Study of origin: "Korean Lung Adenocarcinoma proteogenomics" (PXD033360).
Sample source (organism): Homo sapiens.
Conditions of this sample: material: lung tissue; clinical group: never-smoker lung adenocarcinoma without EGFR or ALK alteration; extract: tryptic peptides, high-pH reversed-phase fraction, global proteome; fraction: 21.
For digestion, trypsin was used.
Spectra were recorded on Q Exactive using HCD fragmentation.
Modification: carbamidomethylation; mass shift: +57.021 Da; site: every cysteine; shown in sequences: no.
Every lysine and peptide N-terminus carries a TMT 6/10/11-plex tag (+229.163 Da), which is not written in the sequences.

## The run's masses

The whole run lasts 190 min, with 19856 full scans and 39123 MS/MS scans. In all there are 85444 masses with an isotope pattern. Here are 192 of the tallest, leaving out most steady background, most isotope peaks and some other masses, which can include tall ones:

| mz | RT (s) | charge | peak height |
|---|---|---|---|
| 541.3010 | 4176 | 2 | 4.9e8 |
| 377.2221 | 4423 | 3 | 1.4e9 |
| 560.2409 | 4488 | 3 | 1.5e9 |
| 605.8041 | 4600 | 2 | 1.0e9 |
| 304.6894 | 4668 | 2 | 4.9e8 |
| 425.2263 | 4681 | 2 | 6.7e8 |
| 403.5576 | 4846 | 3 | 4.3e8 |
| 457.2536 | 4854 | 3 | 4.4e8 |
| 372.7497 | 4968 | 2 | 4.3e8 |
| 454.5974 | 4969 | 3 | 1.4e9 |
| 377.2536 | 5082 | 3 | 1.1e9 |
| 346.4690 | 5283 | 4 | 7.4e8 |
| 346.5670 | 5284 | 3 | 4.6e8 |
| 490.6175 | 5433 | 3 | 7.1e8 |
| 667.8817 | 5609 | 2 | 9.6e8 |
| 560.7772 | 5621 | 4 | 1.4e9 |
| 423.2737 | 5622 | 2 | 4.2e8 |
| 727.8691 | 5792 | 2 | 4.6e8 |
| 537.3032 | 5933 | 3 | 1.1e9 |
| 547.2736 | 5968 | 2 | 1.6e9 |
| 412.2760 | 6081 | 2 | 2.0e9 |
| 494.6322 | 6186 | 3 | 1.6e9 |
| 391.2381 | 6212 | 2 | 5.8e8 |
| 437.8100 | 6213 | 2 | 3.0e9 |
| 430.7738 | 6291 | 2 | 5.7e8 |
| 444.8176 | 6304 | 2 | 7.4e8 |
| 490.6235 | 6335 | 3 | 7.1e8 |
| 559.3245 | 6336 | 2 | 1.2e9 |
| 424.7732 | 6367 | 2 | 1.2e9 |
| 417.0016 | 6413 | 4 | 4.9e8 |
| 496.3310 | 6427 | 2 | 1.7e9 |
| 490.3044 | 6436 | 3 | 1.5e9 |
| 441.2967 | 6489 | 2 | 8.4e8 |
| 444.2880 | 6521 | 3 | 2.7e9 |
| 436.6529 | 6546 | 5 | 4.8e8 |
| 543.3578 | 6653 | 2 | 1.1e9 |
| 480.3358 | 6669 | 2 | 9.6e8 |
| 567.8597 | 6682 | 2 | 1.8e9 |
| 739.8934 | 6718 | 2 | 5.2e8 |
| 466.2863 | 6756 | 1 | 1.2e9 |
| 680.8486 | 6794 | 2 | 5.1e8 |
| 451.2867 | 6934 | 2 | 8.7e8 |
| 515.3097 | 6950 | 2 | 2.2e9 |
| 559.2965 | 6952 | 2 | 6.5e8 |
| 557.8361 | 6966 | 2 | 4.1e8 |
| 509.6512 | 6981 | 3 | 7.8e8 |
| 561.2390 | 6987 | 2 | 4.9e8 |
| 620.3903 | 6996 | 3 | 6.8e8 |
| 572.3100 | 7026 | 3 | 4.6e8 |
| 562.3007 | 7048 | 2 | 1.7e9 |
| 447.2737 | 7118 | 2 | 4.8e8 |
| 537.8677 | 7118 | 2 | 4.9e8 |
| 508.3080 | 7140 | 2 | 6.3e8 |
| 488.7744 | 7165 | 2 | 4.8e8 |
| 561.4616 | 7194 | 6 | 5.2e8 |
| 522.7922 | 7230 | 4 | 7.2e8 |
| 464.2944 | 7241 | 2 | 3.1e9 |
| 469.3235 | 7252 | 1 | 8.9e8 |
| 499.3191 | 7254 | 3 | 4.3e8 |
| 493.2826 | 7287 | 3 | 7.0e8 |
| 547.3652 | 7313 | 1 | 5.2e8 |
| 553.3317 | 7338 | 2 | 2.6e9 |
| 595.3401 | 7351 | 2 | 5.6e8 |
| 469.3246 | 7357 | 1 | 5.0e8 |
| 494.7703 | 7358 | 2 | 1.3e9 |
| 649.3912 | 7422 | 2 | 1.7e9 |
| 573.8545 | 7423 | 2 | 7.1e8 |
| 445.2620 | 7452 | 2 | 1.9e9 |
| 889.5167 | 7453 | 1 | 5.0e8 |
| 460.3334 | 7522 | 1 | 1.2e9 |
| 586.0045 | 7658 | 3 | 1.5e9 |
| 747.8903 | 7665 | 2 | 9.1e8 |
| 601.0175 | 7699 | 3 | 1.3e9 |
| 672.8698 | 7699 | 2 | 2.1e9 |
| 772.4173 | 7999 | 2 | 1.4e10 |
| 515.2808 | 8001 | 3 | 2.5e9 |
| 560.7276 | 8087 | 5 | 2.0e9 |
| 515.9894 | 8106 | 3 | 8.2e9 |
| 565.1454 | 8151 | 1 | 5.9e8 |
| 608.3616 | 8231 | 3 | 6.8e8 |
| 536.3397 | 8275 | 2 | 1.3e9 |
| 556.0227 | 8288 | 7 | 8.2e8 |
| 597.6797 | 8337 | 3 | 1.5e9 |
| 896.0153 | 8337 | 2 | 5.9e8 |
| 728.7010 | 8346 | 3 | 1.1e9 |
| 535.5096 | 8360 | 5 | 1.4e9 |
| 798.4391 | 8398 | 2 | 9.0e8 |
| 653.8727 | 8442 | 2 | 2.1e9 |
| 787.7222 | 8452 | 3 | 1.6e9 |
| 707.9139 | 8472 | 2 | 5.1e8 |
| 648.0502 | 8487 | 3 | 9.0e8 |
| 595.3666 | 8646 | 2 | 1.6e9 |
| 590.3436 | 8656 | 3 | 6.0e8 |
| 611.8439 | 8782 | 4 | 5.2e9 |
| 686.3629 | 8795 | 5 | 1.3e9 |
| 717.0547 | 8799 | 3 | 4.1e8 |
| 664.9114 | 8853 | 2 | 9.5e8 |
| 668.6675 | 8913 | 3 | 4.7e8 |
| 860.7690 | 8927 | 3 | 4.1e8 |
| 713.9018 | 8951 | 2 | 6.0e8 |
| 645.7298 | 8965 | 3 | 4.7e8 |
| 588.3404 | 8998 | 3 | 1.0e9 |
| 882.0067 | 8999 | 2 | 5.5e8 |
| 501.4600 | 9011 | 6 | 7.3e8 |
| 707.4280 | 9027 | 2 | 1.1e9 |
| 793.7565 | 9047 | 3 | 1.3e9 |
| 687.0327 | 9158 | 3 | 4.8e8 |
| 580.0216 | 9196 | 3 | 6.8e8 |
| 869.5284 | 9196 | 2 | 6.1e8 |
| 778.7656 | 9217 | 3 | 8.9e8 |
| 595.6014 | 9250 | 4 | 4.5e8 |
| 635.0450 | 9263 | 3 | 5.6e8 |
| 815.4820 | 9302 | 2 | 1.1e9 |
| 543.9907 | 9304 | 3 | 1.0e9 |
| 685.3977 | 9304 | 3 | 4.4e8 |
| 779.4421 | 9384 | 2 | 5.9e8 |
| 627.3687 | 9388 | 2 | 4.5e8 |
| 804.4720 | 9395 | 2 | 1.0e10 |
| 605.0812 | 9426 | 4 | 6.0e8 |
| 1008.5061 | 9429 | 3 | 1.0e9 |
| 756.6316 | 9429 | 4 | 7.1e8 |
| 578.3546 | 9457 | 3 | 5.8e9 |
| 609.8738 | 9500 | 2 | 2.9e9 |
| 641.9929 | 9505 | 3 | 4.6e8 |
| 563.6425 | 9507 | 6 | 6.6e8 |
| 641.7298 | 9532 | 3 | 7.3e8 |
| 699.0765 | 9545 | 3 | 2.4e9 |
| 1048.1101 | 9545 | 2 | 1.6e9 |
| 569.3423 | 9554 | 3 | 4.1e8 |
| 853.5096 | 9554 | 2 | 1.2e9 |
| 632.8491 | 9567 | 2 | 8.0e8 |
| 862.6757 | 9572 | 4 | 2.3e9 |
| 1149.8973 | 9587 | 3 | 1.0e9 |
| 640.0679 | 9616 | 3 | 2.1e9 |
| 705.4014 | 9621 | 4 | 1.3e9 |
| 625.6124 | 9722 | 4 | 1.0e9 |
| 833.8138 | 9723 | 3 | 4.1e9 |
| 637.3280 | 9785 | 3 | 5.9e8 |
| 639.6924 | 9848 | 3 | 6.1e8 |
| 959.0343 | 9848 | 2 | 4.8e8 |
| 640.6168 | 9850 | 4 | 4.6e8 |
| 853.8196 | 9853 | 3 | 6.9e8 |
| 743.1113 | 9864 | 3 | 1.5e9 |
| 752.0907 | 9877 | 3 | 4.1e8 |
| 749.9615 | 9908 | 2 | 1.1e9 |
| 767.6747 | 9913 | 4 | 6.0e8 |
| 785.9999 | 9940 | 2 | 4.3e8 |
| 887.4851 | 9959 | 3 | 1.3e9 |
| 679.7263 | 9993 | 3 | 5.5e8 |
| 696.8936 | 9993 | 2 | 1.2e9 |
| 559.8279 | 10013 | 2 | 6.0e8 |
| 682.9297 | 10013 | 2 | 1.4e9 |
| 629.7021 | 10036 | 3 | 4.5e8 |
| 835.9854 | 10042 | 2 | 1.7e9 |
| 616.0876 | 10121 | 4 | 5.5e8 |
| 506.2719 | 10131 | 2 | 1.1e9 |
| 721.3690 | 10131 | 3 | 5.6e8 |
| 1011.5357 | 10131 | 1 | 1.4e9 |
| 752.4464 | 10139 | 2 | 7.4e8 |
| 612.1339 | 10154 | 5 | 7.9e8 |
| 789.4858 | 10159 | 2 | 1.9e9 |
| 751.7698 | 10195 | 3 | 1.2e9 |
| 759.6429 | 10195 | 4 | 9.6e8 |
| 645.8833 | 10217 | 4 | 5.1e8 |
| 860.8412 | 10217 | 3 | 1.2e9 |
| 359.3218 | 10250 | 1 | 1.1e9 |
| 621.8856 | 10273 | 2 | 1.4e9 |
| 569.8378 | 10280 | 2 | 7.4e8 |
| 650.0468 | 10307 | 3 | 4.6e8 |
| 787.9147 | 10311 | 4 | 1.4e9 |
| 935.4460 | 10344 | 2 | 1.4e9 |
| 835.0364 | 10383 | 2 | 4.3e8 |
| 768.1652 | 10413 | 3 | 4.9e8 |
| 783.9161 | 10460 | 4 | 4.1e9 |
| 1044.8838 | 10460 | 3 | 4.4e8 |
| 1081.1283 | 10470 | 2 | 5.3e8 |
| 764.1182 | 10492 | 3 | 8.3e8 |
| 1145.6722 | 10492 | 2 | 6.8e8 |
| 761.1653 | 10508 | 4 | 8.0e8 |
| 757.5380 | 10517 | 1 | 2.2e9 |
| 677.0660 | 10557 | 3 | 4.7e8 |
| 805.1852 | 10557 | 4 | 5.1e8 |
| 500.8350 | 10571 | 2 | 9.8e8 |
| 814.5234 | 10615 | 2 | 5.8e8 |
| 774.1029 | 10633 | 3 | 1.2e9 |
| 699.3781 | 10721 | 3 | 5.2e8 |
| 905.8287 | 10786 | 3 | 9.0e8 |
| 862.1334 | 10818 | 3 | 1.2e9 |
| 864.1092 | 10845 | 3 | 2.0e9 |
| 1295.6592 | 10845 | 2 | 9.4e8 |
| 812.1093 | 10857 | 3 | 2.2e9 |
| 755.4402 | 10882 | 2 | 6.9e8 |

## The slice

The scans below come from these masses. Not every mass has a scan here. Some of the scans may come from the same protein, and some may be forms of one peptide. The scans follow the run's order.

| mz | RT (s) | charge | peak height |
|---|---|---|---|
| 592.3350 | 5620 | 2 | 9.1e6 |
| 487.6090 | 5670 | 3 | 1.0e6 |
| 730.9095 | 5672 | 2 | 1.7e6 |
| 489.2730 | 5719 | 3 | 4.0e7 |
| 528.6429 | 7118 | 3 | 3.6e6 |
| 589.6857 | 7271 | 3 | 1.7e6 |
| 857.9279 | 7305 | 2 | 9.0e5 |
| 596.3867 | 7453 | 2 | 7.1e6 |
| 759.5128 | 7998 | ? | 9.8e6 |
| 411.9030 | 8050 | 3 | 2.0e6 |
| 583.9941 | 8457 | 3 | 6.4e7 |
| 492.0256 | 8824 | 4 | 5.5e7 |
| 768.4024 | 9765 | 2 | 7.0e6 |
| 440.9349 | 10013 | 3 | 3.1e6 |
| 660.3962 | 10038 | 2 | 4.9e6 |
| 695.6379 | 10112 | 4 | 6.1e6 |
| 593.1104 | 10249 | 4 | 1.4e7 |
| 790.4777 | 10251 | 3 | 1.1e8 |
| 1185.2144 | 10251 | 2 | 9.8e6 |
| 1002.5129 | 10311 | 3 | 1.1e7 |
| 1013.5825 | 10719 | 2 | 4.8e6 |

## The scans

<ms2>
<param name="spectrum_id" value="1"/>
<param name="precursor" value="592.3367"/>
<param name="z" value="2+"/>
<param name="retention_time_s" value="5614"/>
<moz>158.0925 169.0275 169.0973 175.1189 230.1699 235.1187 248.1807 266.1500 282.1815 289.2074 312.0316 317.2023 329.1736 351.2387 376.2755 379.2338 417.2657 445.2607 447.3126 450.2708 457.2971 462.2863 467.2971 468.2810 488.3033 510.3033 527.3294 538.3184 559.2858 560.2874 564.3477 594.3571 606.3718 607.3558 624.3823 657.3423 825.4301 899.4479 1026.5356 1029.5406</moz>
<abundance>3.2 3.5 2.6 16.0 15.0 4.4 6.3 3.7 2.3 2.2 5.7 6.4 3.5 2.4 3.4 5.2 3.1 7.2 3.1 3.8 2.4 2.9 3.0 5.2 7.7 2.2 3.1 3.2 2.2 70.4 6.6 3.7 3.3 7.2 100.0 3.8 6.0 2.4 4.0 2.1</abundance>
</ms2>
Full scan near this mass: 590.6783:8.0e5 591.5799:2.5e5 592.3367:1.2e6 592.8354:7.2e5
Shortlist:
1. SQDPPALAR: 99%
Peak identities: y6 624.3823 | b3 560.2874 | y1 175.1189 | whole tag 230.1699 | y6-NH3 607.3558 | b2 445.2607 | b1 317.2023 | b6 825.4301 | PPAL internal 379.2338 | b4 657.3423 | PPALA internal 450.2708 | PPA internal 266.1500 | y1-NH3 158.0925 | a2 417.2657 | y5 527.3294 | PA internal 169.0973 | PAL internal 282.1815 | y5-NH3 510.3033 | a1 289.2074

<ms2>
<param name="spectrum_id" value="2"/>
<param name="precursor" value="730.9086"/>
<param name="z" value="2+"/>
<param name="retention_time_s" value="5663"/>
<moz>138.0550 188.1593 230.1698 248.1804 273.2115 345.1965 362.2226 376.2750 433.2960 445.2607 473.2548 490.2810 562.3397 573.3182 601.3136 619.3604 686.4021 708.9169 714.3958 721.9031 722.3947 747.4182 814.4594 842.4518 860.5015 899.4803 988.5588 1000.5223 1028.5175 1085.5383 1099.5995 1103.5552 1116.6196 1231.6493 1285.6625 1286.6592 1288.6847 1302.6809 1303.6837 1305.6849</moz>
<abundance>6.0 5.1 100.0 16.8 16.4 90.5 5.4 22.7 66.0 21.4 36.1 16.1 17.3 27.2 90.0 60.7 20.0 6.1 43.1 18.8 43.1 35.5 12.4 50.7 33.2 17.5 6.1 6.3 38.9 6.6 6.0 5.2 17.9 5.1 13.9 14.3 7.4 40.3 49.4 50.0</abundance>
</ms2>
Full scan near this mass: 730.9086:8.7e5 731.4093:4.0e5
Shortlist:
1. DQQLQGEGK: 99%
Peak identities: whole tag 230.1698 | b1 345.1965 | b3 601.3136 | y2 433.2960 | y4 619.3604 | b5 842.4518 | b4 714.3958 | parent-NH3²⁺ 722.3947 | b7 1028.5175 | b2 473.2548 | y5 747.4182 | y6 860.5015 | a3 573.3182 | y1 376.2750 | a2 445.2607 | a4 686.4021 | parent-H2O²⁺ 721.9031 | y8 1116.6196 | b6 899.4803 | y3 562.3397 | a5 814.4594 | b8 1085.5383 | a7 1000.5223 | y7 988.5588 | y8-NH3 1099.5995

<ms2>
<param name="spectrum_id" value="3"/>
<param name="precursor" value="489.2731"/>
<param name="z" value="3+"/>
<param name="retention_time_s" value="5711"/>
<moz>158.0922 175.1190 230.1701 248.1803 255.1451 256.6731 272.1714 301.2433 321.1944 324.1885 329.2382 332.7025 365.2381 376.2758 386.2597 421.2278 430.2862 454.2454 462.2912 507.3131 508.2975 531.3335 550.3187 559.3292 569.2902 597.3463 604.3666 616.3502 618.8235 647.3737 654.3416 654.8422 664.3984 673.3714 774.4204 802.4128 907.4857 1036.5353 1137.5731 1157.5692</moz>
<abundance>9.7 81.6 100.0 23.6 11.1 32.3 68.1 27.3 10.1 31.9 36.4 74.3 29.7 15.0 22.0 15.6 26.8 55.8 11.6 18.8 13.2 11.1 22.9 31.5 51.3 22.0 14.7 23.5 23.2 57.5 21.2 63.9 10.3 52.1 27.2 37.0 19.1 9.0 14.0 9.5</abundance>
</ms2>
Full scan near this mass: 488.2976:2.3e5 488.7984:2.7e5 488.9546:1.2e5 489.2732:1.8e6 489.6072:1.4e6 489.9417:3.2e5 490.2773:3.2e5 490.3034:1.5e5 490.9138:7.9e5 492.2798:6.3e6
Shortlist: no confident match

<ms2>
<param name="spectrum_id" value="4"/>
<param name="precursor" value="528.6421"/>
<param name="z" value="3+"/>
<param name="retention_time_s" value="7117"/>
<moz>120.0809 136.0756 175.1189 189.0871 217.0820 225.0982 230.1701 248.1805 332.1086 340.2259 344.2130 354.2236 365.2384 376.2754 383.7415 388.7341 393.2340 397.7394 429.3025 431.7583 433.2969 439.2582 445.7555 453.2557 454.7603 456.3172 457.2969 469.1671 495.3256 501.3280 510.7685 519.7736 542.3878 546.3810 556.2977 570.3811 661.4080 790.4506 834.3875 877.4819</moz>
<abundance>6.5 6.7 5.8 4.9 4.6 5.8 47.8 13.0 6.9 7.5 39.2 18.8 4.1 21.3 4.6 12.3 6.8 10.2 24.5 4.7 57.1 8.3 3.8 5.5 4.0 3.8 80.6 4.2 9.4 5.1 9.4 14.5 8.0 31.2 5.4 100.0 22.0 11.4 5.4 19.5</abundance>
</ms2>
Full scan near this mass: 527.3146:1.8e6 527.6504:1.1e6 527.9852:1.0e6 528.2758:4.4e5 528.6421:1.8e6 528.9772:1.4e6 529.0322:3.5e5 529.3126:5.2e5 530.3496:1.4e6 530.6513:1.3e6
Shortlist:
1. NILHSEDLGK: 99%
Peak identities: b3 570.3811 | b2 457.2969 | y2 433.2969 | whole tag 230.1701 | b1 344.2130 | y3 546.3810 | a2 429.3025 | y4 661.4080 | y1 376.2754 | y6 877.4819 | b4²⁺ 354.2236 | b7²⁺ 519.7736 | b5-H2O²⁺ 388.7341 | y5 790.4506 | b5²⁺ 397.7394 | b7-H2O²⁺ 510.7685 | a3 542.3878 | SED internal 332.1086 | HS internal 225.0982 | b6-H2O²⁺ 453.2557 | SE-CO internal 189.0871 | SE internal 217.0820 | HSED internal 469.1671

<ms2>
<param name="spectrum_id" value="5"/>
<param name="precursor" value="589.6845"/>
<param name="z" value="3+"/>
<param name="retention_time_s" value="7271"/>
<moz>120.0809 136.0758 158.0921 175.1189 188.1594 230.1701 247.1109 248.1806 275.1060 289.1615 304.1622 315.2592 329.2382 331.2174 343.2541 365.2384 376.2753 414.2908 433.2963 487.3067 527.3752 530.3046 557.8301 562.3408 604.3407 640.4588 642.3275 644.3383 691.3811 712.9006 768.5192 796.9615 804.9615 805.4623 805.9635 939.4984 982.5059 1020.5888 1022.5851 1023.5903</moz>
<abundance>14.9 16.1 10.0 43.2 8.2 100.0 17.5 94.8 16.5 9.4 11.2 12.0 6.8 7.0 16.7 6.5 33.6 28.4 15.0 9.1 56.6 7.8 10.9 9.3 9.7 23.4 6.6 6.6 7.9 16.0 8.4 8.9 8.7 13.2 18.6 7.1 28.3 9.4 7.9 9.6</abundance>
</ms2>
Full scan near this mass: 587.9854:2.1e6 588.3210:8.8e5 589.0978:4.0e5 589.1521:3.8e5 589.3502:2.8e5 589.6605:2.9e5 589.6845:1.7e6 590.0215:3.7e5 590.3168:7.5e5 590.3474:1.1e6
Shortlist:
1. LALIQPSREQVQR: 99%
Peak identities: whole tag 230.1701 | b3 527.3752 | y1 175.1189 | b2 414.2908 | y8-NH3 982.5059 | b4 640.4588 | b1 343.2541 | y12²⁺ 712.9006 | a1 315.2592 | y1-NH3 158.0921 | b12²⁺ 796.9615 | b5 768.5192 | y4 530.3046

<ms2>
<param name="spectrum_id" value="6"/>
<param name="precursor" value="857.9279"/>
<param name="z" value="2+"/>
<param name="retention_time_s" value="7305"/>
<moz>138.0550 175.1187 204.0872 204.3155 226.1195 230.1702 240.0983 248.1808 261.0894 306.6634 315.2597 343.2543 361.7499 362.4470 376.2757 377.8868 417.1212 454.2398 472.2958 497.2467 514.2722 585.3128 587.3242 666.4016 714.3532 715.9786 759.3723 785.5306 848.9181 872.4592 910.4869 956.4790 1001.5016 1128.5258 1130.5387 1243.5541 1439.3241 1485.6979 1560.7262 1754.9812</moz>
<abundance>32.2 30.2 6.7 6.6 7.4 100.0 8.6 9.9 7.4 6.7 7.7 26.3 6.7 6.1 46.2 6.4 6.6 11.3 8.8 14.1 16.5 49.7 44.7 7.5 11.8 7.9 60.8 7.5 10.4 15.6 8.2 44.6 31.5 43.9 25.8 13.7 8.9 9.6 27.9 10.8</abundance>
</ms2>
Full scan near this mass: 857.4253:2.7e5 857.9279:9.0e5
Shortlist:
1. LEDGDIEEAPGAGGR: 99%
Peak identities: whole tag 230.1702 | b5 759.3723 | y7 585.3128 | b3 587.3242 | y10 956.4790 | y12 1128.5258 | b7 1001.5016 | y1 175.1187 | b1 343.2543 | b8 1130.5387 | y6 514.2722 | b6 872.4592 | y6-NH3 497.2467 | y13 1243.5541 | y8 714.3532 | parent-H2O²⁺ 848.9181 | b2 472.2958 | a1 315.2597 | APG internal 226.1195

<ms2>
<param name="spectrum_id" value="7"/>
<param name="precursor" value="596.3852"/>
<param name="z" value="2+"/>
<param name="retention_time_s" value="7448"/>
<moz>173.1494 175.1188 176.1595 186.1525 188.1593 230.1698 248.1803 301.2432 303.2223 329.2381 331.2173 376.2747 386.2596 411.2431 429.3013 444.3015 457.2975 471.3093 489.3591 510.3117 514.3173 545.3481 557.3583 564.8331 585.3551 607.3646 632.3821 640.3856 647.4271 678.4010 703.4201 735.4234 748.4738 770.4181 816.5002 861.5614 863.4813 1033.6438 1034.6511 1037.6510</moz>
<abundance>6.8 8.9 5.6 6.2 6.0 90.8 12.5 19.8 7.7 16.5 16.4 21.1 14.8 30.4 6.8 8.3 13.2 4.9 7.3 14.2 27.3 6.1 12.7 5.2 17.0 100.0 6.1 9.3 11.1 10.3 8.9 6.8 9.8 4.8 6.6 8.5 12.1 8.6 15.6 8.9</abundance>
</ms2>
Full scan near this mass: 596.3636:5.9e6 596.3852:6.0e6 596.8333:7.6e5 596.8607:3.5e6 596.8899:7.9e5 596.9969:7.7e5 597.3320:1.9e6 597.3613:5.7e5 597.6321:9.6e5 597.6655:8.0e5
Shortlist:
1. TITSALK: 45%
2. TLTSALK: 45%
I/L variants: identical fragment masses.
Peak identities, assuming the first: whole tag 230.1698 | y1 376.2747 | b1 331.2173 | y4 647.4271 | y5 748.4738 | b5 703.4201 | y6 861.5614 | b2 444.3015 | a1 303.2223 | y2 489.3591 | b6 816.5002 | b3 545.3481 | b4 632.3821

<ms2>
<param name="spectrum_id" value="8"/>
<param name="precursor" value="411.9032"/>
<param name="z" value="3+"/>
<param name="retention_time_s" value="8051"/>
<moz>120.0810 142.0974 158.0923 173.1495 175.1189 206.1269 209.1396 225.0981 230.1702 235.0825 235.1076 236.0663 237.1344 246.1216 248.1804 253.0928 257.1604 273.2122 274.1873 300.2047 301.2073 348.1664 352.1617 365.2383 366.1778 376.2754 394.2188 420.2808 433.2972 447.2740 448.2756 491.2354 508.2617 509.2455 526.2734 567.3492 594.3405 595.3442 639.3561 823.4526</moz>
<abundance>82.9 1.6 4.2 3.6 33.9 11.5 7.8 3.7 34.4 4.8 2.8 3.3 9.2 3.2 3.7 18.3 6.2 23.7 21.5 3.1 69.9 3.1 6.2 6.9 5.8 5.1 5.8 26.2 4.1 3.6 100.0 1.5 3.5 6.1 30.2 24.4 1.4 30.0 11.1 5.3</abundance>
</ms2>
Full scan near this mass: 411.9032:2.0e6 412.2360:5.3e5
Shortlist:
1. AFFLDHVR: 99%
Peak identities: b2 448.2756 | imm F 120.0810 | b1 301.2073 | whole tag 230.1702 | y1 175.1189 | y4 526.2734 | b3 595.3442 | a2 420.2808 | a3 567.3492 | a1 273.2122 | y2 274.1873 | DH internal 253.0928 | y3²⁺ 206.1269 | y5 639.3561 | HV internal 237.1344 | HV-CO internal 209.1396 | y2-NH3 257.1604 | DHV internal 352.1617 | y4-NH3 509.2455 | LDH internal 366.1778 | y3-NH3 394.2188 | b5 823.4526 | y1-NH3 158.0923 | DH-CO internal 225.0981 | y4-H2O 508.2617

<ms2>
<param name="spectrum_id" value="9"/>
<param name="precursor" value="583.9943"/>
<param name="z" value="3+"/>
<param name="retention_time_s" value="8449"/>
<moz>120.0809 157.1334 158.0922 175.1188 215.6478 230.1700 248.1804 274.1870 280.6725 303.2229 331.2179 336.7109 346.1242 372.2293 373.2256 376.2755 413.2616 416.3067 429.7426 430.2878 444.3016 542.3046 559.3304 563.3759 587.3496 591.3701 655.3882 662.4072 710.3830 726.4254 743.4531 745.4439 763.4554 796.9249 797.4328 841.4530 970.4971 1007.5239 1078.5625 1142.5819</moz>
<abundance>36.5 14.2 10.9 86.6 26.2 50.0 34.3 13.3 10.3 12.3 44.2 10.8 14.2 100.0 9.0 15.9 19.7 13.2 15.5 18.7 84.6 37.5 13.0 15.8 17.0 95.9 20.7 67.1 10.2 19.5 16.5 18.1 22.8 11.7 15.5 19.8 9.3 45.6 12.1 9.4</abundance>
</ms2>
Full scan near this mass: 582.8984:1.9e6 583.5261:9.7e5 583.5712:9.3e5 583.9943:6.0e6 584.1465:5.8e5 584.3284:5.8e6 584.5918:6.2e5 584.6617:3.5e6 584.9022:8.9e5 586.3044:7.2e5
Shortlist:
1. TLFATEDALEVRR: 98%
Peak identities: y6²⁺ 372.2293 | b3 591.3701 | y1 175.1188 | b2 444.3016 | b4 662.4072 | whole tag 230.1700 | b7 1007.5239 | b1 331.2179 | y4-NH3 542.3046 | imm F 120.0809 | y3²⁺ 215.6478 | b5 763.4554 | y5-NH3 655.3882 | y7-NH3 841.4530 | y3-NH3 413.2616 | y6-NH3 726.4254 | y3 430.2878 | b5-H2O 745.4439 | y6 743.4531 | a3 563.3759 | y7²⁺ 429.7426 | TED internal 346.1242 | a2 416.3067 | y4 559.3304 | a1 303.2229 | b8 1078.5625 | y1-NH3 158.0922 | y5²⁺ 336.7109 | y12²⁺ 710.3830 | y10-NH3 1142.5819 | y8-NH3 970.4971

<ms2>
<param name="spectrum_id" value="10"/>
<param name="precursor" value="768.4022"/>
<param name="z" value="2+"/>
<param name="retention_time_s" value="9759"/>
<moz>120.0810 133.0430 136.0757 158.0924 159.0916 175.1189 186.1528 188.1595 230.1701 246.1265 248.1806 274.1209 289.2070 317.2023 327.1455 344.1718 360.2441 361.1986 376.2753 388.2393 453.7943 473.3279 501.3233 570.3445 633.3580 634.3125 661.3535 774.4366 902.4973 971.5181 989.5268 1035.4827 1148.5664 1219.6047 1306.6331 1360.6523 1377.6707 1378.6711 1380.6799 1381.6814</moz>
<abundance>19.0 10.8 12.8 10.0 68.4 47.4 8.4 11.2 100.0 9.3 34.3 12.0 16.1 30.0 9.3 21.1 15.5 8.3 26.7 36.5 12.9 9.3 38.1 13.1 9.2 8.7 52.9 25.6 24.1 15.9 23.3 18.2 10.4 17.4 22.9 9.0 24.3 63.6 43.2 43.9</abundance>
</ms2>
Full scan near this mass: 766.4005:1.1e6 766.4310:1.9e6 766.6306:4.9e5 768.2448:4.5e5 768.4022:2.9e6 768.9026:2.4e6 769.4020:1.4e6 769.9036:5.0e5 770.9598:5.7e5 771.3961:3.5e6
Shortlist:
1. SAICIQSWWR: 99%
Peak identities: whole tag 230.1701 | imm W 159.0916 | b4 661.3535 | y1 175.1189 | b3 501.3233 | b2 388.2393 | b1 317.2023 | b5 774.4366 | b6 902.4973 | b7 989.5268 | y2-NH3 344.1718 | y7 1035.4827 | y9 1219.6047 | a1 289.2070 | b7-H2O 971.5181 | a2 360.2441 | IC internal 274.1209 | imm C(cam) 133.0430 | y8 1148.5664 | y1-NH3 158.0924 | IC-CO internal 246.1265 | a3 473.3279 | a4 633.3580 | y4 634.3125 | y2 361.1986

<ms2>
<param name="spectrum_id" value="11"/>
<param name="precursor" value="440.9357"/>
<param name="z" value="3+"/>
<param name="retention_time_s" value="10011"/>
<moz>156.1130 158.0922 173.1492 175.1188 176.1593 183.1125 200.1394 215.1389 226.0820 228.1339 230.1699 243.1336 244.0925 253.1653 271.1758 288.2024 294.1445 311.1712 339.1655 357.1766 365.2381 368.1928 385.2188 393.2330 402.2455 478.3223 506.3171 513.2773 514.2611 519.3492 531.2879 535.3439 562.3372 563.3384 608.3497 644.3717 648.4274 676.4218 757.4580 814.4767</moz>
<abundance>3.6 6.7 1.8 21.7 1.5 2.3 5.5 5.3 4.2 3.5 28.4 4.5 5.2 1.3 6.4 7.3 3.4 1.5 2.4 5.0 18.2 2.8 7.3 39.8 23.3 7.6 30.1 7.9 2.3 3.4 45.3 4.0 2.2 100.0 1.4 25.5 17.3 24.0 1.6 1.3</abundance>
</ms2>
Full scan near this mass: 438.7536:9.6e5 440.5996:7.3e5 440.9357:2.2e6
Shortlist:
1. YLGLLENLR at M+1: 99%
Peak identities: b3 563.3384 | y4 531.2879 | b1 393.2330 | b2 506.3171 | whole tag 230.1699 | y5 644.3717 | b4 676.4218 | y3 402.2455 | y1 175.1188 | a1 365.2381 | a4 648.4274 | y4-H2O 513.2773 | a2 478.3223 | y2 288.2024 | y3-NH3 385.2188 | y1-NH3 158.0922 | y2-NH3 271.1758 | NL-CO internal 200.1394 | LE-CO internal 215.1389 | EN internal 244.0925 | LEN internal 357.1766 | LE internal 243.1336 | EN-H2O internal 226.0820 | a3 535.3439 | NL internal 228.1339 | LEN-H2O internal 339.1655 | y4-NH3 514.2611 | y6 757.4580 | y7 814.4767

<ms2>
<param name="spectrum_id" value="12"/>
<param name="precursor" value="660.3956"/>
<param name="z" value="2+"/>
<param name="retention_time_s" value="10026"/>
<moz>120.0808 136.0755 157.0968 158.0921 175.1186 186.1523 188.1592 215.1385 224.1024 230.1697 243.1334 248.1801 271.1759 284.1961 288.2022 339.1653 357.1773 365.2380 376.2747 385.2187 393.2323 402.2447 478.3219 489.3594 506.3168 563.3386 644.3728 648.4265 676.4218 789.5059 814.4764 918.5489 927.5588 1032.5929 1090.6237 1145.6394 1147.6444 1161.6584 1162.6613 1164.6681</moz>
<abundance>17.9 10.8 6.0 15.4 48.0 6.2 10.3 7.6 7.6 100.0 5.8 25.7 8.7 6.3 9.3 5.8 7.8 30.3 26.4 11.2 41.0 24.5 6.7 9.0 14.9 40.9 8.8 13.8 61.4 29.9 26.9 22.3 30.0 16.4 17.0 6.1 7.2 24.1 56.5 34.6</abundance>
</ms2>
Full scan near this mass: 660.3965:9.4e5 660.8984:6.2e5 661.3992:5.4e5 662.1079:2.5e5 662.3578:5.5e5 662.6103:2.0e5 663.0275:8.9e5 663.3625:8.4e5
Shortlist:
1. YLGLLENLR: 99%
Peak identities: whole tag 230.1697 | b4 676.4218 | y1 175.1186 | b1 393.2323 | b3 563.3386 | a1 365.2380 | y8 927.5588 | b5 789.5059 | y7 814.4764 | y3 402.2447 | b6 918.5489 | b7 1032.5929 | y1-NH3 158.0921 | b2 506.3168 | a4 648.4265 | y3-NH3 385.2187 | imm Y 136.0755 | y2 288.2022 | y5 644.3728 | y2-NH3 271.1759 | LEN internal 357.1773 | LE-CO internal 215.1385 | a2 478.3219 | LGL internal 284.1961 | LE internal 243.1334 | LEN-H2O internal 339.1653

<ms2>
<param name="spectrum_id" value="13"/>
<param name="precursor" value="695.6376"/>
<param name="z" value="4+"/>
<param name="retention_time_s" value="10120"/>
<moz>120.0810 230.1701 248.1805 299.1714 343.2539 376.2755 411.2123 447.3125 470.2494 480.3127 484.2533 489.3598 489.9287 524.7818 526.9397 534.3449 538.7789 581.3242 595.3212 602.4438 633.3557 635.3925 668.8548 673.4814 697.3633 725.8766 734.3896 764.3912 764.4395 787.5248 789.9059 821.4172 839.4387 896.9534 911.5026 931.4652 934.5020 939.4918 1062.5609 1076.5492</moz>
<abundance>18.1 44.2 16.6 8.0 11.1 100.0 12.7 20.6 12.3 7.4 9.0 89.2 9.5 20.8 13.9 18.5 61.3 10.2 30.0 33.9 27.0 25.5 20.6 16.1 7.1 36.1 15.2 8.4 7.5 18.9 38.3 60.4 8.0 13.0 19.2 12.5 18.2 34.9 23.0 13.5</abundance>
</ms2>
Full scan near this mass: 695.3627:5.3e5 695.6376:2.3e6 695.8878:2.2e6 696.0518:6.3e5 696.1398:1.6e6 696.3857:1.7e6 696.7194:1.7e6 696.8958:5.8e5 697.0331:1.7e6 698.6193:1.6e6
Shortlist:
1. LHGCLEHLFNQVDSINALLK: 99%
Peak identities: y1 376.2755 | y2 489.3598 | b7²⁺ 538.7789 | whole tag 230.1701 | b11²⁺ 789.9059 | b10²⁺ 725.8766 | b6 939.4918 | y3 602.4438 | b8²⁺ 595.3212 | b9²⁺ 668.8548 | a6 911.5026 | y5 787.5248 | imm F 120.0810 | y4 673.4814 | b11³⁺ 526.9397 | b7 1076.5492 | b13²⁺ 896.9534 | b14-H2O²⁺ 931.4652 | b6²⁺ 470.2494 | b1 343.2539 | b10³⁺ 484.2533 | b18³⁺ 764.3912 | INA internal 299.1714 | b12²⁺ 839.4387 | b2 480.3127 | b4 697.3633

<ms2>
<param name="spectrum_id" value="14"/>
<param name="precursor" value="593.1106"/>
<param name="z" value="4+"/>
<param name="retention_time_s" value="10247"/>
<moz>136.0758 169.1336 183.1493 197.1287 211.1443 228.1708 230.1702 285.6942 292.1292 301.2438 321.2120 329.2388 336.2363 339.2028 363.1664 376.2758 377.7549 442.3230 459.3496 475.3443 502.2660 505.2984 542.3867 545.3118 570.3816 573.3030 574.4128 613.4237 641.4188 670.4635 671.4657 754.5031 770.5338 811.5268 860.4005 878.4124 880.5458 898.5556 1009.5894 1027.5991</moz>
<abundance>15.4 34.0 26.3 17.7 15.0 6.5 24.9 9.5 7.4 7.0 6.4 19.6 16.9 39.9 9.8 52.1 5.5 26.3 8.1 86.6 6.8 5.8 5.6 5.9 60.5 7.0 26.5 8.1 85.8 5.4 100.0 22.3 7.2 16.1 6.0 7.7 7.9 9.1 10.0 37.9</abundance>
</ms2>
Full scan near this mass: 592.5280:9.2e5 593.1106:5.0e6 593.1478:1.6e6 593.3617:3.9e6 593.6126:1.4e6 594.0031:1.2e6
Shortlist:
1. VLQALGSEPIQYAVPVVK: 99%
Peak identities: y4 671.4657 | y2 475.3443 | b4 641.4188 | b3 570.3816 | y1 376.2758 | PIQ internal 339.2028 | b8 1027.5991 | VP-CO internal 169.1336 | y3 574.4128 | PI-CO internal 183.1493 | b2 442.3230 | whole tag 230.1702 | b5 754.5031 | b1 329.2388 | VP internal 197.1287 | y4²⁺ 336.2363 | b6 811.5268 | imm Y 136.0758 | PI internal 211.1443 | b8-H2O 1009.5894 | QYA internal 363.1664 | b7 898.5556 | a4 613.4237 | b7-H2O 880.5458 | QY internal 292.1292 | y5 770.5338 | a1 301.2438 | PIQYA internal 573.3030 | PIQY internal 502.2660 | a3 542.3867

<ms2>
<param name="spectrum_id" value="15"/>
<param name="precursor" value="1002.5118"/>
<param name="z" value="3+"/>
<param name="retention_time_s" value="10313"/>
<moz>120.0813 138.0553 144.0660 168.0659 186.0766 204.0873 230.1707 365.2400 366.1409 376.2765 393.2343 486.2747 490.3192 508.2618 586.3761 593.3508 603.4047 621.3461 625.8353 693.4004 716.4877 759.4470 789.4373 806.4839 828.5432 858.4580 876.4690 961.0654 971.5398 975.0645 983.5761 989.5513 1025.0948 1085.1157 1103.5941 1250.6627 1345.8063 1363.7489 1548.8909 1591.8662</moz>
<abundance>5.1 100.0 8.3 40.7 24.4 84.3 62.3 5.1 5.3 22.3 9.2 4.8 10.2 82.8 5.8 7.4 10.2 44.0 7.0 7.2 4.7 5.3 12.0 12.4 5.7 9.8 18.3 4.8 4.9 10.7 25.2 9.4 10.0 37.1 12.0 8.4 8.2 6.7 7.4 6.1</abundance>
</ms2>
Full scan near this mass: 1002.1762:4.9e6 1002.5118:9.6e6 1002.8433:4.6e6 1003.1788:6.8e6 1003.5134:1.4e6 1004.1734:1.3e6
Shortlist:
1. YDLPASINFILNK, glycosylated (about 1038 Da of glycan, composition uncertain), taking the precursor as the M+1 isotope peak: 90%
Peak identities: ox HexNAc fragment 138.0553 | ox HexNAc 204.0873 | b2 508.2618 | whole tag 230.1707 | b3 621.3461 | ox HexNAc-2H2O 168.0659 | Y1²⁺ 1085.1157 | Y0²⁺ 983.5761 | ox HexNAc-H2O 186.0766 | y1 376.2765 | b6 876.4690 | b8 1103.5941 | b5 789.4373 | y2 490.3192 | y3 603.4047 | b6-H2O 858.4580 | b7 989.5513 | b1 393.2343 | b9 1250.6627 | ox HexNAc fragment 144.0660 | y10 1345.8063 | a3 593.3508 | b10 1363.7489 | y3-NH3 586.3761 | ox HexHexNAc 366.1409 | a1 365.2400 | imm F 120.0813 | b7-H2O 971.5398 | y4 716.4877

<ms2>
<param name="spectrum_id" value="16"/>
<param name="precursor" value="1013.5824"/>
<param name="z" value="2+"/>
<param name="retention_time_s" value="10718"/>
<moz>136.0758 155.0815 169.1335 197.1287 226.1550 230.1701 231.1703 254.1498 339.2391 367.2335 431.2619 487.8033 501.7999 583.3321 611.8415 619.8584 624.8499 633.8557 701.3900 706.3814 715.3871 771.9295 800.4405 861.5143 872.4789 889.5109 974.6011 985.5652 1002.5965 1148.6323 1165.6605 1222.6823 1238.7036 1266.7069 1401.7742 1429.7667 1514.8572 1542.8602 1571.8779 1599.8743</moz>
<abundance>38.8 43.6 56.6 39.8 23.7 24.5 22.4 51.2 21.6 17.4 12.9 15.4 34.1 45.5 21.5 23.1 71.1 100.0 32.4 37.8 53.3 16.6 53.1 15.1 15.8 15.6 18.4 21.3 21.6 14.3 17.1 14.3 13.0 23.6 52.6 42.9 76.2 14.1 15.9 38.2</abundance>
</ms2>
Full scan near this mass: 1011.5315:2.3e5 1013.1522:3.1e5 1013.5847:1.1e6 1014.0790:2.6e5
Shortlist:
1. FRENLIYTYIGPVLV: 99%
Peak identities: b8²⁺ 633.8557 | a10 1514.8572 | b8-H2O²⁺ 624.8499 | PV-CO internal 169.1335 | b9²⁺ 715.3871 | b11²⁺ 800.4405 | a9 1401.7742 | GPV internal 254.1498 | b7²⁺ 583.3321 | GP internal 155.0815 | b9 1429.7667 | PV internal 197.1287 | imm Y 136.0758 | b11 1599.8743 | b9-H2O²⁺ 706.3814 | whole tag 230.1701 | b8 1266.7069 | y2 231.1703 | b6 1002.5965 | b6-NH3 985.5652 | a6 974.6011 | IGPV internal 367.2335 | b7 1165.6605 | b10²⁺ 771.9295 | a11 1571.8779 | b5-NH3 872.4789 | b5 889.5109 | y8 861.5143 | b7-NH3 1148.6323 | b10 1542.8602 | a8 1238.7036

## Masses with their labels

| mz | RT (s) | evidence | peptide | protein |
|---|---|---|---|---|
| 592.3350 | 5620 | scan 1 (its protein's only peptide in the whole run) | SQDPPALAR | ZNF185 (rests on one peptide) |
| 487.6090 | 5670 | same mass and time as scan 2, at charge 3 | DQQLQGEGK | SERBP1 |
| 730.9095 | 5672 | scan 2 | DQQLQGEGK | SERBP1 |
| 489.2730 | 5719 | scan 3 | unknown | - |
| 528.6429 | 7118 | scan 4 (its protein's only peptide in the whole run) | NILHSEDLGK | UBA2 (rests on one peptide) |
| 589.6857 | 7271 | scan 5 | LALIQPSREQVQR | PSPH |
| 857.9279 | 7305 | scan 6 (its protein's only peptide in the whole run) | LEDGDIEEAPGAGGR | FHOD1 (rests on one peptide) |
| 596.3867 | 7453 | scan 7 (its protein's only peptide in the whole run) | TITSALK (I or L uncertain) | ARHGAP26 (or a close relative) (rests on one peptide) |
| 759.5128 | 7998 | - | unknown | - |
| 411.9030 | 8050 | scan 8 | AFFLDHVR | MYO1C |
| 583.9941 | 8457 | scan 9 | TLFATEDALEVRR | MYO1C |
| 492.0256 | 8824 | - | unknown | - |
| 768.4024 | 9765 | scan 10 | SAICIQSWWR | MYO1C |
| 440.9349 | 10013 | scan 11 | YLGLLENLR at M+1 | MYO1C |
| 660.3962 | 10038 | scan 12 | YLGLLENLR | MYO1C |
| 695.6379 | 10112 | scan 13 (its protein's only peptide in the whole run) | LHGCLEHLFNQVDSINALLK | PREX1 (rests on one peptide) |
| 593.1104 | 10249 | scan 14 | VLQALGSEPIQYAVPVVK | MYO1C |
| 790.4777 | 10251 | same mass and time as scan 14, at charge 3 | VLQALGSEPIQYAVPVVK | MYO1C |
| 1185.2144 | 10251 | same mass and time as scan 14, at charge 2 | VLQALGSEPIQYAVPVVK | MYO1C |
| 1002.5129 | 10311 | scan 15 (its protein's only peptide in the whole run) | YDLPASINFILNK carrying about 1038 Da of N-glycan of unsettled composition, taking the precursor as the M+1 isotope peak | LIPA (rests on one peptide) |
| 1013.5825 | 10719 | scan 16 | FRENLIYTYIGPVLV | MYO1C |

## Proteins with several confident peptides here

- Scans 8, 9, 10, 11, 12, 14 and 16: 6 peptides of Unconventional myosin-Ic (MYO1C, O00159). These scans cover residues 71-85, 648-656, 722-734, 760-769, 806-813 and 910-927 of its 1063 residues.